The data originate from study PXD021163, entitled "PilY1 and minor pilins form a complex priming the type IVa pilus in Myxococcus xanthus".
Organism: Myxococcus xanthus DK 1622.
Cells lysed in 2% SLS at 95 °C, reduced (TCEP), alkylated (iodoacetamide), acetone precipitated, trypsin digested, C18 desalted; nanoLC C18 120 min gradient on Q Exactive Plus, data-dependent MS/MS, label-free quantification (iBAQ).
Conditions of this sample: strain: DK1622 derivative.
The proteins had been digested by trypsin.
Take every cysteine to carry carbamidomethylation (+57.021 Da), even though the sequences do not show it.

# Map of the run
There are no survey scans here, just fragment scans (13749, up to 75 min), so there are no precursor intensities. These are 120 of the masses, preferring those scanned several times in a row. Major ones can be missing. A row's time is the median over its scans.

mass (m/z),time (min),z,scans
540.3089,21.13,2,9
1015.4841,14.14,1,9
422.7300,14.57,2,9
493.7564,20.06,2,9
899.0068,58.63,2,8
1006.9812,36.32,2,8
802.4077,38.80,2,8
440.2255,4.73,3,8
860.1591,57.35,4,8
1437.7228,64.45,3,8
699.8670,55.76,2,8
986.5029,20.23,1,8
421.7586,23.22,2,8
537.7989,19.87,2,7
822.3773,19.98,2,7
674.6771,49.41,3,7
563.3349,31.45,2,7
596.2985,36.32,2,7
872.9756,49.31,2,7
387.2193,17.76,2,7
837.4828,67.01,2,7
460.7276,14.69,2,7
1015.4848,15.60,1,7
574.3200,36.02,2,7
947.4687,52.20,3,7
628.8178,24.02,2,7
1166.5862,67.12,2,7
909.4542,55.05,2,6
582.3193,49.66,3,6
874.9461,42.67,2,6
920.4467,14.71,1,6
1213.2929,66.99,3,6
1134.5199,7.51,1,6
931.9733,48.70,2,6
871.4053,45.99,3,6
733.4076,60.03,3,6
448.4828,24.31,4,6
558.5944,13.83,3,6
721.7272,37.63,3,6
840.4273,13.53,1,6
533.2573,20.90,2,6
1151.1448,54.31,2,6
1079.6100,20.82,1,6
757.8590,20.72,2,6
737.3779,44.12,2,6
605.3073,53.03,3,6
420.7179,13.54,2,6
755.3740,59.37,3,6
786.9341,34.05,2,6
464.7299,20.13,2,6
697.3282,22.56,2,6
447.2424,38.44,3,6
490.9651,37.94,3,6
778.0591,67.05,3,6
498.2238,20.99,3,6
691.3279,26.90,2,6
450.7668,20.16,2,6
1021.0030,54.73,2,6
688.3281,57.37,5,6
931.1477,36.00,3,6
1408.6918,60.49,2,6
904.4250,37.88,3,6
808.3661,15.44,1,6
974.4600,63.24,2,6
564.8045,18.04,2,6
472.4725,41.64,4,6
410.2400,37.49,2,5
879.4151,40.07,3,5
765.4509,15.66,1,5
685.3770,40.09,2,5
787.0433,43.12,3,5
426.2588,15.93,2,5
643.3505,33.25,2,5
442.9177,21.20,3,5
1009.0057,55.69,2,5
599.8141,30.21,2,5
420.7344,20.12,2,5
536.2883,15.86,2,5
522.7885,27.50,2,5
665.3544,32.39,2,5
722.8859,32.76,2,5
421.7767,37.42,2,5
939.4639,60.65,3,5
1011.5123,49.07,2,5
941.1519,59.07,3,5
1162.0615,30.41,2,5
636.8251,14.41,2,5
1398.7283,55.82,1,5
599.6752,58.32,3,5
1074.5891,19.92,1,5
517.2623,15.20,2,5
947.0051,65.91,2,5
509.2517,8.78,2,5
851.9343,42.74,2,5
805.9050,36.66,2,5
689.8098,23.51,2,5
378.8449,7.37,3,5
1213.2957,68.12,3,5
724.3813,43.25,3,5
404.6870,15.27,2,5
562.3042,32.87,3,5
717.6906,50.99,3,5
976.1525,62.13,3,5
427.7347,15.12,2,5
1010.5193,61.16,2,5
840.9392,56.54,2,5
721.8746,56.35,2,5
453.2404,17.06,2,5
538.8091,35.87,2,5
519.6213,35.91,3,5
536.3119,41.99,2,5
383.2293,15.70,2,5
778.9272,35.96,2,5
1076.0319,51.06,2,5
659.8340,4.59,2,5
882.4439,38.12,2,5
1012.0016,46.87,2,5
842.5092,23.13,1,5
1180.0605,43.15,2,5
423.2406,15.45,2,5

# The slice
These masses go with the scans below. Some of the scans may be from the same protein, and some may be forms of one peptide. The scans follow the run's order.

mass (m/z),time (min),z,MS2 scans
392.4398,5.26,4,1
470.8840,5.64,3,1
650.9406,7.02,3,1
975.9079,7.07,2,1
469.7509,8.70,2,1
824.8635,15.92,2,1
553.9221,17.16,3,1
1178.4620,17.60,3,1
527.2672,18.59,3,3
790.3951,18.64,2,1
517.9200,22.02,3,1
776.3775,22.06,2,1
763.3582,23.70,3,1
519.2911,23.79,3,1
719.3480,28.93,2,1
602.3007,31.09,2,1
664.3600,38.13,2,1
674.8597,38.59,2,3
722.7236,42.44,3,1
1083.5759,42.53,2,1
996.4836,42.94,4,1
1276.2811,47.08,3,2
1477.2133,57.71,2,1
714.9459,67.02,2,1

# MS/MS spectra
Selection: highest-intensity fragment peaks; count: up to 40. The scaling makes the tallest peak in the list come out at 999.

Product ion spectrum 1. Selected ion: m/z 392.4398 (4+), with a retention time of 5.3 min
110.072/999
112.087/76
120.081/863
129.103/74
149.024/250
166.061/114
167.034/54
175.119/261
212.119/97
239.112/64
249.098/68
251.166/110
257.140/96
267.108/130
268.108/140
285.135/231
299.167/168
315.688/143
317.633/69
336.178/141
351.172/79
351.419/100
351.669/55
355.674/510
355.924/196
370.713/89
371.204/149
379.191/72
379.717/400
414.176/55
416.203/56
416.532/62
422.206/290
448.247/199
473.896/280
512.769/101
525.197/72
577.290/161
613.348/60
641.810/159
Explained peaks: H immonium at 110.072, R-NH3 immonium at 112.087, F immonium at 120.081, y1 at 175.119, int HE-CO at 239.112, int HE-H2O at 249.098, y4²⁺ at 251.166, a2 at 257.140, int HE at 267.108, b2 at 285.135, y7³⁺ at 299.167, y5²⁺ at 315.688, y11⁴⁺ at 355.674, y11⁴⁺+i at 355.924, y6-H2O²⁺ at 370.713, y6-NH3²⁺ at 371.204, y6²⁺ at 379.717, b3 at 414.176, y7²⁺ at 448.247, y11³⁺ at 473.896, y8²⁺ at 512.769, b8-NH3²⁺ at 525.197, y9²⁺ at 577.290, y5-NH3 at 613.348, y10²⁺ at 641.810
Best candidate: FHEEEHQEAVRR, 0.99

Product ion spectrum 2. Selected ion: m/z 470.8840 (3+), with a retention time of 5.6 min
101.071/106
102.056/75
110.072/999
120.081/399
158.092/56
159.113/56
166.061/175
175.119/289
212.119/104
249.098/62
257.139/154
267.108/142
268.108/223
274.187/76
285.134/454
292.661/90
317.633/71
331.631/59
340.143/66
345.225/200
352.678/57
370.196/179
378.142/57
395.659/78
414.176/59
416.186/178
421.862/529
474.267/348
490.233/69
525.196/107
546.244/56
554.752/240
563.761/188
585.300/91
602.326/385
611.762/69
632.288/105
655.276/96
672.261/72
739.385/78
Compared with scan 1, this peptide measures about 156.10 Da lighter. Recurring here: that scan's b2, b3 and y1. Moved by the same mass, divided by the ion's charge: scan 1's y7²⁺ to 370.196 (y6²⁺ here), y10²⁺ to 563.761 (y9²⁺ here), y11³⁺ to 421.862 (y10³⁺ here).
Explained peaks: Q immonium at 101.071, E immonium at 102.056, H immonium at 110.072, F immonium at 120.081, y1-NH3 at 158.092, y1 at 175.119, int HE-H2O at 249.098, a2 at 257.139, int HE at 267.108, y2 at 274.187, b2 at 285.134, y5-H2O²⁺ at 292.661, y3 at 345.225, y6²⁺ at 370.196, b3 at 414.176, y10³⁺ at 421.862, y4 at 474.267, y8-H2O²⁺ at 490.233, int HEEE at 525.196, y9-H2O²⁺ at 554.752, y9²⁺ at 563.761, y5-NH3 at 585.300, y5 at 602.326, y10²⁺ at 632.288, b5 at 672.261, y6 at 739.385
Best candidate: FHEEEHQEAVR, 0.99

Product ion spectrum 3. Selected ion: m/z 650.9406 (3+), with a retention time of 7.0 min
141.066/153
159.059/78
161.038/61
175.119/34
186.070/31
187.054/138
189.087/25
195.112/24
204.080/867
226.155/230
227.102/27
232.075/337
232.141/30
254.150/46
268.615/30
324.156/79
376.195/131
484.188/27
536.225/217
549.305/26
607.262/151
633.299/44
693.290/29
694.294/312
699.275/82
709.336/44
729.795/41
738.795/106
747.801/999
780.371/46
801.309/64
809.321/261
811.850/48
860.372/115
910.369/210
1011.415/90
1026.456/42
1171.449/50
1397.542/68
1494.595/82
Explained peaks: y1 at 175.119, int PP at 195.112, a2 at 204.080, int PK at 226.155, int PE at 227.102, b2 at 232.075, y2 at 232.141, y5²⁺ at 268.615, int PPE at 324.156, y4 at 376.195, int PPEC at 484.188, y5 at 536.225, int PKPPE at 549.305, y6 at 607.262, y7 at 694.294, y13²⁺ at 699.275, int PKPPEC at 709.336, y14-H2O²⁺ at 738.795, y14²⁺ at 747.801, b7 at 780.371, y8 at 809.321, y15²⁺ at 811.850, y16²⁺ at 860.372, y9 at 910.369, y10 at 1011.415, y11 at 1171.449, y13 at 1397.542, y14 at 1494.595
Best candidate: CAPKPPECTTDSACGSGR, 0.99

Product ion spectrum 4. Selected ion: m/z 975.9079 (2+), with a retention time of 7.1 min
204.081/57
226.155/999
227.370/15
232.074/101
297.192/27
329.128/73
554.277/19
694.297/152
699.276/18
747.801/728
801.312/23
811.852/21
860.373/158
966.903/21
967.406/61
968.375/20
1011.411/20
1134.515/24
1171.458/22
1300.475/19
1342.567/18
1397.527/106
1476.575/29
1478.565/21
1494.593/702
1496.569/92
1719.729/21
Same neutral mass as scan 3, in a different charge state and at about the same time. Recurring here: that scan's y10, y11, y13, y13²⁺, y14, y14²⁺, y15²⁺ and y16²⁺.
Explained peaks: a2 at 204.081, int PK at 226.155, b2 at 232.074, int APK at 297.192, b3 at 329.128, b5 at 554.277, y7 at 694.297, y13²⁺ at 699.276, y14²⁺ at 747.801, y15²⁺ at 811.852, y16²⁺ at 860.373, p-H2O²⁺ at 966.903, p-NH3²⁺ at 967.406, y10 at 1011.411, y11 at 1171.458, y12 at 1300.475, y13 at 1397.527, y14-H2O at 1476.575, y14 at 1494.593, y16 at 1719.729
Best candidate: CAPKPPECTTDSACGSGR, 0.90

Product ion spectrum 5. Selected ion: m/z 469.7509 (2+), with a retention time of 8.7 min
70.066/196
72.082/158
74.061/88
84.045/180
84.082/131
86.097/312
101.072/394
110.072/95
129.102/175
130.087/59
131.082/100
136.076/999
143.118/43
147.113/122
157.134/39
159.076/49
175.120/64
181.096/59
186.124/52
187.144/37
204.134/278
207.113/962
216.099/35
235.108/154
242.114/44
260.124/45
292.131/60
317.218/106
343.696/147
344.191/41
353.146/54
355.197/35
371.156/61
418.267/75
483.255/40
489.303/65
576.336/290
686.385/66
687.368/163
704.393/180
Explained peaks: T immonium at 74.061, Q-NH3 immonium at 84.045, K-NH3 immonium at 84.082, L/I immonium at 86.097, Q immonium at 101.072, y1-H2O at 129.102, y1-NH3 at 130.087, int SA-CO at 131.082, Y immonium at 136.076, y1 at 147.113, int SA at 159.076, y2-H2O at 186.124, y2 at 204.134, a2 at 207.113, int QS at 216.099, b2 at 235.108, int SAT-H2O at 242.114, int SAT at 260.124, int YQ at 292.131, y3 at 317.218, y7-H2O²⁺ at 343.696, y7-NH3²⁺ at 344.191, y4 at 418.267, y5 at 489.303, y6 at 576.336, y7-H2O at 686.385, y7-NH3 at 687.368, y7 at 704.393
Best candidate: AYQSATIGK, 0.99

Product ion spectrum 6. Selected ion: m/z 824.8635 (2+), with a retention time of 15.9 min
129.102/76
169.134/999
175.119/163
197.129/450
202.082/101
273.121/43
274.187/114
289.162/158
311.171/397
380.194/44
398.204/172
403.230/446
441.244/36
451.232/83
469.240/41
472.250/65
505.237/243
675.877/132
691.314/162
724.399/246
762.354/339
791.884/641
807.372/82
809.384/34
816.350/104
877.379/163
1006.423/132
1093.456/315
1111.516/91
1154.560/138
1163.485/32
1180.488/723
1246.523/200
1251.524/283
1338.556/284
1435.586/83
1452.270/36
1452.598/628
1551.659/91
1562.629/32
Explained peaks: a2 at 169.134, y1 at 175.119, b2 at 197.129, int NS at 202.082, int NSA at 273.121, y2 at 289.162, b3 at 311.171, b4-H2O at 380.194, b4 at 398.204, a5 at 441.244, b5-H2O at 451.232, b5 at 469.240, y4 at 505.237, y5 at 691.314, y6 at 762.354, p-NH3²⁺ at 816.350, y7 at 877.379, y8 at 1006.423, y9 at 1093.456, y10 at 1180.488, y11 at 1251.524, y12 at 1338.556, y13 at 1452.598, y14 at 1551.659
Best candidate: PVNSASSEDAWSENR, 0.99

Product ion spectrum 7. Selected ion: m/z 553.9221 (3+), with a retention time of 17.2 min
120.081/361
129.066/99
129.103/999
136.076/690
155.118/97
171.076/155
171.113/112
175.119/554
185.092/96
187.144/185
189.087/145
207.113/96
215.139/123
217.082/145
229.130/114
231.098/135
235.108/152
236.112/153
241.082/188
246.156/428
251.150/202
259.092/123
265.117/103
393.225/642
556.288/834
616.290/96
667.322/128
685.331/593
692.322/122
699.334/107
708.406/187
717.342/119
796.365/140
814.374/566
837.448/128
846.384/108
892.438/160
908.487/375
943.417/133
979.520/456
Explained peaks: F immonium at 120.081, Y immonium at 136.076, y1 at 175.119, int PS at 185.092, a2 at 189.087, b2 at 217.082, y2-NH3 at 229.130, int TE at 231.098, int EE-H2O at 241.082, y2 at 246.156, int EE at 259.092, y3 at 393.225, y4 at 556.288, b6 at 616.290, y5-H2O at 667.322, y5 at 685.331, b7-H2O at 699.334, b7 at 717.342, y6-H2O at 796.365, y6 at 814.374, b8 at 846.384, y7 at 943.417
Best candidate: TDKPSSTEEEYFAR, 0.99

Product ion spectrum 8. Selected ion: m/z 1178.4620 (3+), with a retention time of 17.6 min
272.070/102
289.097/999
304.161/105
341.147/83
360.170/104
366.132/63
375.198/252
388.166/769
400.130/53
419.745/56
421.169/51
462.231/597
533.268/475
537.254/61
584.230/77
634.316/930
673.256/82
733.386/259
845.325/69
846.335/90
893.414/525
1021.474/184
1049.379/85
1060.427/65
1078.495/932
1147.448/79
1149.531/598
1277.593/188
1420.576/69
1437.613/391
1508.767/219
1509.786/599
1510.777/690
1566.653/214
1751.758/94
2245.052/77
Explained peaks: b2-NH3 at 272.070, b2 at 289.097, y2 at 304.161, int PEN at 341.147, a3 at 360.170, y3 at 375.198, b3 at 388.166, y4 at 462.231, y5 at 533.268, y6 at 634.316, int PENTCA at 673.256, y7 at 733.386, y8 at 893.414, y9 at 1021.474, b9 at 1060.427, y10 at 1078.495, b10 at 1147.448, y11 at 1149.531, y12 at 1277.593, y13 at 1437.613, y14 at 1566.653, y16 at 1751.758
Best candidate: CQVPENTCASSSDCGEGQECQAGQCVTASAER, 0.99

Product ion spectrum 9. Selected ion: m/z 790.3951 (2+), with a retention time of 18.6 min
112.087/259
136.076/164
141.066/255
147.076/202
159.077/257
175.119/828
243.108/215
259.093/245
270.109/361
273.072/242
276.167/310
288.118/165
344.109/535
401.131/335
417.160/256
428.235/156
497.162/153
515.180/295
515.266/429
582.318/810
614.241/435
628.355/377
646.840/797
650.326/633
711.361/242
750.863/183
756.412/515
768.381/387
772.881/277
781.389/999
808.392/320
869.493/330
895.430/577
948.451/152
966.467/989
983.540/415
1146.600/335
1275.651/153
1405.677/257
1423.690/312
Explained peaks: R-NH3 immonium at 112.087, Y immonium at 136.076, b2-H2O at 141.066, b2 at 159.077, y1 at 175.119, int EE at 259.093, b3-H2O at 270.109, b3 at 288.118, b4 at 417.160, y3-NH3 at 428.235, y4-NH3 at 515.266, y9²⁺ at 582.318, y5-NH3 at 628.355, y10²⁺ at 646.840, y11²⁺ at 711.361, y6-NH3 at 756.412, p-H2O²⁺ at 781.389, y7-NH3 at 869.493, y8-NH3 at 983.540, y9-NH3 at 1146.600, y10-NH3 at 1275.651, b12 at 1405.677
Best candidate: GTEEYNLQLSNRR, 0.90

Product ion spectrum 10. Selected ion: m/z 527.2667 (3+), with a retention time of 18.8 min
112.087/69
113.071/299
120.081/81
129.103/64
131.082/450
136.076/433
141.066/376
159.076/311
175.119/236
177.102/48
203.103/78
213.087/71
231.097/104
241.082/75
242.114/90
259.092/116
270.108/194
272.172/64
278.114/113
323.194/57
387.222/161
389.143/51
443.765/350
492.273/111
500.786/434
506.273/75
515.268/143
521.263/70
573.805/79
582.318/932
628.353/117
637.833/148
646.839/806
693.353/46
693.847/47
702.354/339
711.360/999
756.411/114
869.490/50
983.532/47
Same neutral mass as scan 9, at another charge and at about the same time. Recurring here: scan 9's b2, y1, y9²⁺, y10²⁺ and y11²⁺.
Explained peaks: R-NH3 immonium at 112.087, a2 at 131.082, Y immonium at 136.076, b2-H2O at 141.066, b2 at 159.076, y1 at 175.119, int TE-CO at 203.103, int TE-H2O at 213.087, int TE at 231.097, int EE-H2O at 241.082, int EE at 259.092, b3-H2O at 270.108, int YN at 278.114, y5²⁺ at 323.194, y6²⁺ at 387.222, y7²⁺ at 443.765, y8-NH3²⁺ at 492.273, y8²⁺ at 500.786, y4-NH3 at 515.268, p-H2O³⁺ at 521.263, y9-NH3²⁺ at 573.805, y9²⁺ at 582.318, y5-NH3 at 628.353, y10-H2O²⁺ at 637.833, y10²⁺ at 646.839, y11-H2O²⁺ at 702.354, y11²⁺ at 711.360, y6-NH3 at 756.411, y7-NH3 at 869.490, y8-NH3 at 983.532
Best candidate: GTEEYNLQLSNRR, 0.99

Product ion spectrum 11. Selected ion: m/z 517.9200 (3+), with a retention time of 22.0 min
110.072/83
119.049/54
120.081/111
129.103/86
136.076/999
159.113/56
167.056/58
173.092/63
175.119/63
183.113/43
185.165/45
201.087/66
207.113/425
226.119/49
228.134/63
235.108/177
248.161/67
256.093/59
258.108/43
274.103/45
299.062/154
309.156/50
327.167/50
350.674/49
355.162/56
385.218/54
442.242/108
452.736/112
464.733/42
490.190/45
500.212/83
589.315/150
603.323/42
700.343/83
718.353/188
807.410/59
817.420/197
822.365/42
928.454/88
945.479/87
Explained peaks: H immonium at 110.072, F immonium at 120.081, y1-H2O at 129.103, Y immonium at 136.076, int AE-CO at 173.092, int AE at 201.087, a2 at 207.113, int VQ at 228.134, b2 at 235.108, y2 at 248.161, int EGS-H2O at 256.093, int AEG at 258.108, int EGS at 274.103, y6-H2O²⁺ at 350.674, y3 at 385.218, y4 at 442.242, y8-NH3²⁺ at 464.733, b5-H2O at 490.190, y5 at 589.315, y6-H2O at 700.343, y6 at 718.353, y7 at 817.420, y8-NH3 at 928.454, y8 at 945.479
Best candidate: YAEGSVQVEFGHTK, 0.99

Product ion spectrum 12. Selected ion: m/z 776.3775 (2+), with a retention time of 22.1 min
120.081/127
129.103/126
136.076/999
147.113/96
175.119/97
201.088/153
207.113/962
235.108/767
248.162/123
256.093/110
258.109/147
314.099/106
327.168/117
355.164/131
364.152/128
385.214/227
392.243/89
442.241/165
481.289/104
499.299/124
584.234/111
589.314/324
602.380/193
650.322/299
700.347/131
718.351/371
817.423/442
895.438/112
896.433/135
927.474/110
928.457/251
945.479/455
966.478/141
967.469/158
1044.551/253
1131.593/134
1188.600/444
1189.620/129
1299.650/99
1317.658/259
The same neutral mass as scan 11, at another charge and at about the same time. The peaks in common include scan 11's b2, y2, y3, y4, y5, y6, y7 and y8.
Explained peaks: F immonium at 120.081, y1-H2O at 129.103, Y immonium at 136.076, y1 at 147.113, int AE at 201.088, a2 at 207.113, b2 at 235.108, y2 at 248.162, int AEG at 258.109, b3 at 364.152, y3 at 385.214, y4 at 442.241, y5 at 589.314, y12-H2O²⁺ at 650.322, y6-H2O at 700.347, y6 at 718.351, y7 at 817.423, y8-H2O at 927.474, y8-NH3 at 928.457, y8 at 945.479, y9 at 1044.551, y10 at 1131.593, y11 at 1188.600, y12-H2O at 1299.650, y12 at 1317.658
Best candidate: YAEGSVQVEFGHTK, 0.99

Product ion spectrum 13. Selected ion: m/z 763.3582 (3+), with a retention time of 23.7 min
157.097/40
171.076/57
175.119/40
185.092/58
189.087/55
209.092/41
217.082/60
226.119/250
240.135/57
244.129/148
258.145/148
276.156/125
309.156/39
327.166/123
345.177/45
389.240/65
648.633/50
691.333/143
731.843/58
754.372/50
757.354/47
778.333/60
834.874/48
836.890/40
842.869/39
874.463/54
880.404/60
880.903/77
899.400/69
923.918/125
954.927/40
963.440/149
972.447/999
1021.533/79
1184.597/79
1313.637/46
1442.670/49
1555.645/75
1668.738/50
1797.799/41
Compared with scan 7, this peptide measures about 628.31 Da heavier. Shared peaks include that scan's b2. Moved by the same mass: scan 7's y2 to 874.463 (y7 here), y3 to 1021.533 (y8 here), y4 to 1184.597 (y9 here), y5 to 1313.637 (y10 here), y6 to 1442.670 (y11 here).
Explained peaks: int PS-CO at 157.097, int PS at 185.092, a2 at 189.087, b2 at 217.082, int DK at 244.129, y2-H2O at 258.145, y2 at 276.156, b3-H2O at 327.166, b3 at 345.177, y3 at 389.240, y16³⁺ at 648.633, y17³⁺ at 691.333, p-H2O³⁺ at 757.354, y13²⁺ at 836.890, y7 at 874.463, y14²⁺ at 880.404, y14²⁺+i at 880.903, y15²⁺ at 923.918, y16-H2O²⁺ at 963.440, y16²⁺ at 972.447, y8 at 1021.533, y9 at 1184.597, y10 at 1313.637, y11 at 1442.670
Best candidate: TDKPSSTEEEYFAREEIEK, 0.99

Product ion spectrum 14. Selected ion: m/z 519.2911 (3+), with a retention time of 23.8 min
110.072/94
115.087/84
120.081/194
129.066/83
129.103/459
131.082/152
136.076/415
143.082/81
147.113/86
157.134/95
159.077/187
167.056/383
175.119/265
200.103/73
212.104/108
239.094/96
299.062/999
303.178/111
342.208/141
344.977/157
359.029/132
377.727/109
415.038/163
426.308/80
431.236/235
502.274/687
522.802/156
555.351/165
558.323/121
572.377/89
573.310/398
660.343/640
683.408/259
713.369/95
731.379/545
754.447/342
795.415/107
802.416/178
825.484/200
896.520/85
Explained peaks: int AA-CO at 115.087, int AS-CO at 131.082, int AA at 143.082, int AS at 159.077, y1 at 175.119, int QA at 200.103, y2 at 303.178, b6²⁺ at 342.208, b7²⁺ at 377.727, b4 at 426.308, y3 at 431.236, y4 at 502.274, b5 at 555.351, y5 at 573.310, y6 at 660.343, b6 at 683.408, y7-H2O at 713.369, y7 at 731.379, b7 at 754.447, y8 at 802.416, b8 at 825.484, b9 at 896.520
Best candidate: KLALEQAAASAAQQR, 0.99

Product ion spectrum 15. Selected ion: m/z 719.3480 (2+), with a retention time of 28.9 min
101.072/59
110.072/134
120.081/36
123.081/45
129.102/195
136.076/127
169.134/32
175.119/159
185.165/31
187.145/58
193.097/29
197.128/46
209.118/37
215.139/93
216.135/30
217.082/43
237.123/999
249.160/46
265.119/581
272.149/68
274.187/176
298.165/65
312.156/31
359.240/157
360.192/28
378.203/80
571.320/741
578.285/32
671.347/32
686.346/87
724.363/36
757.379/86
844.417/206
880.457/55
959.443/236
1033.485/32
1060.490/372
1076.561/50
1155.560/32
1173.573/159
Explained peaks: Y immonium at 136.076, y1 at 175.119, int LT-CO at 187.145, int LT-H2O at 197.128, int LT at 215.139, int TD at 217.082, a2 at 237.123, b2 at 265.119, y3 at 359.240, b3-H2O at 360.192, b3 at 378.203, y5 at 571.320, y11-H2O²⁺ at 578.285, y6 at 686.346, y7 at 757.379, y8 at 844.417, y9 at 959.443, y10 at 1060.490, y11-H2O at 1155.560, y11 at 1173.573
Best candidate: TYLTDSADPDALR, 0.99

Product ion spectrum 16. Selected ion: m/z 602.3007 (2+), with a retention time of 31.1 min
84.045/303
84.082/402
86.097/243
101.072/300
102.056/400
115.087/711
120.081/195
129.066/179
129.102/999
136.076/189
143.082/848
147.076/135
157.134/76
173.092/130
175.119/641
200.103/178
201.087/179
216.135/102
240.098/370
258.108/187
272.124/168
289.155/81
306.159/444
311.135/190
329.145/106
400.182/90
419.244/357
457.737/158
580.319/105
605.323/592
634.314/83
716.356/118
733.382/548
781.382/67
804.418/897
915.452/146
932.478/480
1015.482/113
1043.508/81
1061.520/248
Explained peaks: E-H2O immonium at 84.045, L/I immonium at 86.097, Q immonium at 101.072, E immonium at 102.056, a2 at 115.087, b2 at 143.082, int AE-CO at 173.092, y1 at 175.119, int QA at 200.103, int AE at 201.087, int EQ-H2O at 240.098, int EQ at 258.108, b3 at 272.124, y2 at 306.159, int AEQ-H2O at 311.135, int AEQ at 329.145, b4 at 400.182, y3 at 419.244, y4 at 605.323, y5-NH3 at 716.356, y5 at 733.382, y6 at 804.418, y7-NH3 at 915.452, y7 at 932.478, y8-H2O at 1043.508, y8 at 1061.520
Best candidate: AAEQAQWLMR, 0.99

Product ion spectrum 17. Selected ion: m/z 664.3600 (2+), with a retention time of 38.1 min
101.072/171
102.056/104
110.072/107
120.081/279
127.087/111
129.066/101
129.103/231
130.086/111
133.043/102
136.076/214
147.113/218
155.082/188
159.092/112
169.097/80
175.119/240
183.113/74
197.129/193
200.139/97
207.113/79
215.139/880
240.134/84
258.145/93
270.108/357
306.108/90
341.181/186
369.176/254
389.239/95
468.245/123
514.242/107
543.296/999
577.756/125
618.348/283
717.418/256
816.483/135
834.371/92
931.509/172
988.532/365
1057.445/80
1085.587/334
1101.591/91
Explained peaks: Q immonium at 101.072, a1 at 102.056, int PG-CO at 127.087, y1-H2O at 129.103, y1-NH3 at 130.086, y1 at 147.113, int PG at 155.082, a2 at 215.139, y2-H2O at 258.145, int PGD at 270.108, int PGDV at 369.176, y3 at 389.239, int PGDVV at 468.245, y10²⁺ at 543.296, y5 at 618.348, y6 at 717.418, y7 at 816.483, y8 at 931.509, y9 at 988.532, y10 at 1085.587
Best candidate: EIPGDVVTQLEK, 0.99

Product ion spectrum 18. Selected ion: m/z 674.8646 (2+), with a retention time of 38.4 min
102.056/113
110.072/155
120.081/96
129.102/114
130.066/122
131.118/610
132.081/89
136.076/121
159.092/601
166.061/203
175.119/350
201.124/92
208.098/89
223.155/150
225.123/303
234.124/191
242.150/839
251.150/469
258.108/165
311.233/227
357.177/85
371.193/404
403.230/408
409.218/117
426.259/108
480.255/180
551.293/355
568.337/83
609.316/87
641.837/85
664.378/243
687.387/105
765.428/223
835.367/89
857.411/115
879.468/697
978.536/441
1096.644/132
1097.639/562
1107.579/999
Explained peaks: E immonium at 102.056, F immonium at 120.081, y1 at 175.119, b2-NH3 at 225.123, b2 at 242.150, int QE at 258.108, int QEV at 357.177, b3 at 371.193, y3 at 409.218, y4 at 480.255, y5 at 551.293, y11-H2O²⁺ at 609.316, y6 at 664.378, y7 at 765.428, y8 at 879.468, y9 at 978.536, y10 at 1107.579
Best candidate: LQEVNTLAASFR, 0.99

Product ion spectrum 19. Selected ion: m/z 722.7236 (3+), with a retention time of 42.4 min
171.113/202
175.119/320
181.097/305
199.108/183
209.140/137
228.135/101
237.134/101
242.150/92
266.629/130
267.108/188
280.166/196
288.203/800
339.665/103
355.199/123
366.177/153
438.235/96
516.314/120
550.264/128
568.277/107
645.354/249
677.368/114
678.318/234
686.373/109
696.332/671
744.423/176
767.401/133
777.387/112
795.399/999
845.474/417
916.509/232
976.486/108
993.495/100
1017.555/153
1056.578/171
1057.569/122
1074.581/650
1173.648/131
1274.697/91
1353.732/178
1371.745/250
Explained peaks: int PT-CO at 171.113, y1 at 175.119, int PT-H2O at 181.097, int PT at 199.108, int QV at 228.135, b2 at 267.108, y2 at 288.203, b6-H2O²⁺ at 339.665, int PTVG at 355.199, b3 at 366.177, y4 at 516.314, b5-H2O at 550.264, b5 at 568.277, y5 at 645.354, y13-H2O²⁺ at 677.368, b6-H2O at 678.318, y13²⁺ at 686.373, b6 at 696.332, y6 at 744.423, a7 at 767.401, b7-H2O at 777.387, b7 at 795.399, y7 at 845.474, y8 at 916.509, b9-NH3 at 976.486, b9 at 993.495, y9 at 1017.555, y10-H2O at 1056.578, y10 at 1074.581, y11 at 1173.648, y12 at 1274.697, y13-H2O at 1353.732, y13 at 1371.745
Best candidate: HEVTTQVPTVGTATVELDLR, 0.90

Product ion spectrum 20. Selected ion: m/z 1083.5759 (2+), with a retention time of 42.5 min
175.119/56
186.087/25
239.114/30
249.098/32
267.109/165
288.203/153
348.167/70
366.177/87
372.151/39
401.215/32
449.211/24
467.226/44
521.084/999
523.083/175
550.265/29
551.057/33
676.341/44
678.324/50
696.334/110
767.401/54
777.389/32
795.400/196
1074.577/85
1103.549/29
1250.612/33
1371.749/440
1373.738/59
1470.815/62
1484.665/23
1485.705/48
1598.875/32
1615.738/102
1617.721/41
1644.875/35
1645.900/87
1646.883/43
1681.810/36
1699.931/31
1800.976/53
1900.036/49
Same neutral mass as scan 19, at another charge and at about the same time. The peaks in common include that scan's b2, b3, b6, b7, y1, y2, y10 and y13.
Explained peaks: y1 at 175.119, a2 at 239.114, b2-H2O at 249.098, b2 at 267.109, y2 at 288.203, b3-H2O at 348.167, b3 at 366.177, b4-H2O at 449.211, b4 at 467.226, b5-H2O at 550.265, b6-H2O at 678.324, b6 at 696.334, a7 at 767.401, b7-H2O at 777.389, b7 at 795.400, y10 at 1074.577, y13 at 1371.749, y14 at 1470.815, y15 at 1598.875, y16 at 1699.931, y17 at 1800.976, y18 at 1900.036
Best candidate: HEVTTQVPTVGTATVELDLR, 0.90

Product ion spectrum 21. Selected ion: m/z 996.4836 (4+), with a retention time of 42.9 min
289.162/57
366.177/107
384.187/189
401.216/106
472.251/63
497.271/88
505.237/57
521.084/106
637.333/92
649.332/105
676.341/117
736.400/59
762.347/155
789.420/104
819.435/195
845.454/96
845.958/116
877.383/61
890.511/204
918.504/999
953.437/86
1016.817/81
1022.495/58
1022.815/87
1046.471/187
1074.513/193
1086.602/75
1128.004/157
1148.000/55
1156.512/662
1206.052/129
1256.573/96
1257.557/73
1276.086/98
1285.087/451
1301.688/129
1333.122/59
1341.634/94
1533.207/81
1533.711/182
Against scan 6, this peptide measures about 2334.19 Da heavier. The peaks in common include scan 6's y2, y4, y6 and y7.
Explained peaks: y2 at 289.162, int PASQ at 384.187, b7-H2O²⁺ at 401.216, int PASQL at 497.271, y4 at 505.237, b5 at 649.332, b14²⁺ at 736.400, y6 at 762.347, b7 at 819.435, y7 at 877.383, a8 at 890.511, b8 at 918.504, y17²⁺ at 953.437, y29³⁺ at 1022.495, y19²⁺ at 1046.471, b31³⁺ at 1074.513, b10 at 1086.602, y20²⁺ at 1128.004, y21-NH3²⁺ at 1148.000, y21²⁺ at 1156.512, y22²⁺ at 1206.052, y23²⁺ at 1256.573, y24-H2O²⁺ at 1276.086, y24²⁺ at 1285.087, b12 at 1301.688, y25-NH3²⁺ at 1333.122, y25²⁺ at 1341.634, y29²⁺ at 1533.207, y29²⁺+i at 1533.711
Best candidate: RYLTDLGVPASQLGTVGYGETRPVNSASSEDAWSENR, 0.90

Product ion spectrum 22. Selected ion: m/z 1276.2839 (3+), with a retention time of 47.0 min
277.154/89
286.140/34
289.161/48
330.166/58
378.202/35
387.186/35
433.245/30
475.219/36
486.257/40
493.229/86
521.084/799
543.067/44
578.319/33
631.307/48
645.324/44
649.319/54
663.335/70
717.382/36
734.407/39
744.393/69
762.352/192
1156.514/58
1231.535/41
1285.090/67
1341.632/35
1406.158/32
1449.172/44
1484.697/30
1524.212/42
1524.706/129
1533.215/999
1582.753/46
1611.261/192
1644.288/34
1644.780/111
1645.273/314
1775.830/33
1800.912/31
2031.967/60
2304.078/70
Compared with scan 21, this peptide measures about 156.08 Da lighter. Recurring here: that scan's y2, y6, y21²⁺, y24²⁺ and y25²⁺.
Explained peaks: b2 at 277.154, int DLG at 286.140, y2 at 289.161, int LTD at 330.166, b3 at 378.202, int TDLG at 387.186, b4-H2O at 475.219, b4 at 493.229, b6-H2O at 645.324, b6 at 663.335, b7-H2O at 744.393, y6 at 762.352, y21²⁺ at 1156.514, y24²⁺ at 1285.090, y25²⁺ at 1341.632, y27²⁺ at 1449.172, y28²⁺ at 1484.697, y30²⁺ at 1582.753, y31²⁺ at 1611.261, y34²⁺ at 1775.830
Best candidate: YLTDLGVPASQLGTVGYGETRPVNSASSEDAWSENR, 0.90

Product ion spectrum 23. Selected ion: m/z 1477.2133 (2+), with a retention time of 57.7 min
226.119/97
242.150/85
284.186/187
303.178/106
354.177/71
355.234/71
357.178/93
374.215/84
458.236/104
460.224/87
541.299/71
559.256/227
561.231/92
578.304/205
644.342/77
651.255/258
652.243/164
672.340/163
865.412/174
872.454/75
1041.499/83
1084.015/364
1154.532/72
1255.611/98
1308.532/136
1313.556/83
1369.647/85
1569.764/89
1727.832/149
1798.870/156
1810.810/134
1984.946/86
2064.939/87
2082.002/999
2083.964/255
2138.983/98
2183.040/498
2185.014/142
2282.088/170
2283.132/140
Explained peaks: int GLA at 242.150, y3 at 303.178, int GLAL at 355.234, int ADGL at 357.178, y4 at 374.215, b6 at 559.256, y6 at 578.304, a7 at 644.342, b7 at 672.340, y9 at 865.412, b9 at 872.454, y21²⁺ at 1041.499, y12 at 1255.611, y13 at 1369.647, y15 at 1569.764, y17 at 1727.832, y18 at 1798.870, y20 at 1984.946, y21-NH3 at 2064.939, y21 at 2082.002, y22 at 2183.040, y23 at 2282.088
Best candidate: MADGLALVTPGEAGTSLNYNLGTEGFAGAR, 0.90

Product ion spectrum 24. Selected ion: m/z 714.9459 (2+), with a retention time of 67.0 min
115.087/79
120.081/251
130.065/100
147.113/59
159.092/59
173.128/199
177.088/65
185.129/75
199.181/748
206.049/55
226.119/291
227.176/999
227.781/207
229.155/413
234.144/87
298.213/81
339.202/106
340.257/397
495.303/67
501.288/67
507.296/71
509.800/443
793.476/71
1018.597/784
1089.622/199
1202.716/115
Explained peaks: F immonium at 120.081, y1 at 147.113, int LA at 185.129, a2 at 199.181, int PQ at 226.119, b2 at 227.176, y2 at 234.144, int ILA at 298.213, int PQL at 339.202, b3 at 340.257, y9-NH3²⁺ at 501.288, y9²⁺ at 509.800, y7 at 793.476, y9 at 1018.597, y10 at 1089.622, y11 at 1202.716
Best candidate: LILAPQLSVFLSK, 0.99

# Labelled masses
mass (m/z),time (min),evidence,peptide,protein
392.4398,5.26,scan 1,FHEEEHQEAVRR,Na+/H+ antiporter (Q1D257)
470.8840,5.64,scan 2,FHEEEHQEAVR,Na+/H+ antiporter (Q1D257)
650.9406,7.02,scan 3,CAPKPPECTTDSACGSGR,OmpA family protein (Q1D218)
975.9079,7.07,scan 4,CAPKPPECTTDSACGSGR,OmpA family protein (Q1D218)
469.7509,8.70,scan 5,AYQSATIGK,Na+/H+ antiporter (Q1D257)
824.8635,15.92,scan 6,PVNSASSEDAWSENR,OmpA family protein (Q1D218)
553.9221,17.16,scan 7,TDKPSSTEEEYFAR,Transcription factor zinc-finger domain-containing protein (Q1DCA5)
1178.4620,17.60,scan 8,CQVPENTCASSSDCGEGQECQAGQCVTASAER,OmpA family protein (Q1D218)
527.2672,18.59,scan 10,GTEEYNLQLSNRR,OmpA family protein (Q1D218)
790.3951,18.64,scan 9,GTEEYNLQLSNRR,OmpA family protein (Q1D218)
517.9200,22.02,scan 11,YAEGSVQVEFGHTK,rph
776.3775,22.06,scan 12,YAEGSVQVEFGHTK,rph
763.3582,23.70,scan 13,TDKPSSTEEEYFAREEIEK,Transcription factor zinc-finger domain-containing protein (Q1DCA5)
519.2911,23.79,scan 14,KLALEQAAASAAQQR,Transcription factor zinc-finger domain-containing protein (Q1DCA5)
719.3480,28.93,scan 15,TYLTDSADPDALR,Lipoprotein (Q1D6F4)
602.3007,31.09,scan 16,AAEQAQWLMR,Receptor family ligand-binding protein (Q1DCV4)
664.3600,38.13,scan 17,EIPGDVVTQLEK,Na+/H+ antiporter (Q1D257)
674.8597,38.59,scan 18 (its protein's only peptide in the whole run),LQEVNTLAASFR,General secretion pathway protein M (Q1D9F1) (rests on one peptide)
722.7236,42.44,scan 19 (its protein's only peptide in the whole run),HEVTTQVPTVGTATVELDLR,Lipoprotein (Q1D5I7) (rests on one peptide)
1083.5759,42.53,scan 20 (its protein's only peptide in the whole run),HEVTTQVPTVGTATVELDLR,Lipoprotein (Q1D5I7) (rests on one peptide)
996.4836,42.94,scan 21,RYLTDLGVPASQLGTVGYGETRPVNSASSEDAWSENR,OmpA family protein (Q1D218)
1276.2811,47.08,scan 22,YLTDLGVPASQLGTVGYGETRPVNSASSEDAWSENR,OmpA family protein (Q1D218)
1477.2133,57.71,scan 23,MADGLALVTPGEAGTSLNYNLGTEGFAGAR,Receptor family ligand-binding protein (Q1DCV4)
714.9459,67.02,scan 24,LILAPQLSVFLSK,Polyketide synthase type I (Q1D4E8)

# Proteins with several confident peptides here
- Scans 1, 2, 5 and 17: 4 peptides of Na+/H+ antiporter (MXAN_5112, Q1D257). These scans cover residues 432-443, 466-477 and 489-497 of its 536 residues.
- Scans 3, 4, 6, 8, 9, 10, 21 and 22: 6 peptides of OmpA family protein (MXAN_5152, Q1D218). These scans cover residues 65-82, 111-142, 189-201 and 207-243 of its 249 residues.
- Scans 7, 13 and 14: 3 peptides of Transcription factor zinc-finger domain-containing protein (MXAN_1461, Q1DCA5). These scans cover residues 11-29 and 32-46 of its 116 residues.
- Scans 16 and 23: 2 peptides of Receptor family ligand-binding protein (MXAN_1262, Q1DCV4). These scans cover residues 123-132 and 396-425 of its 476 residues.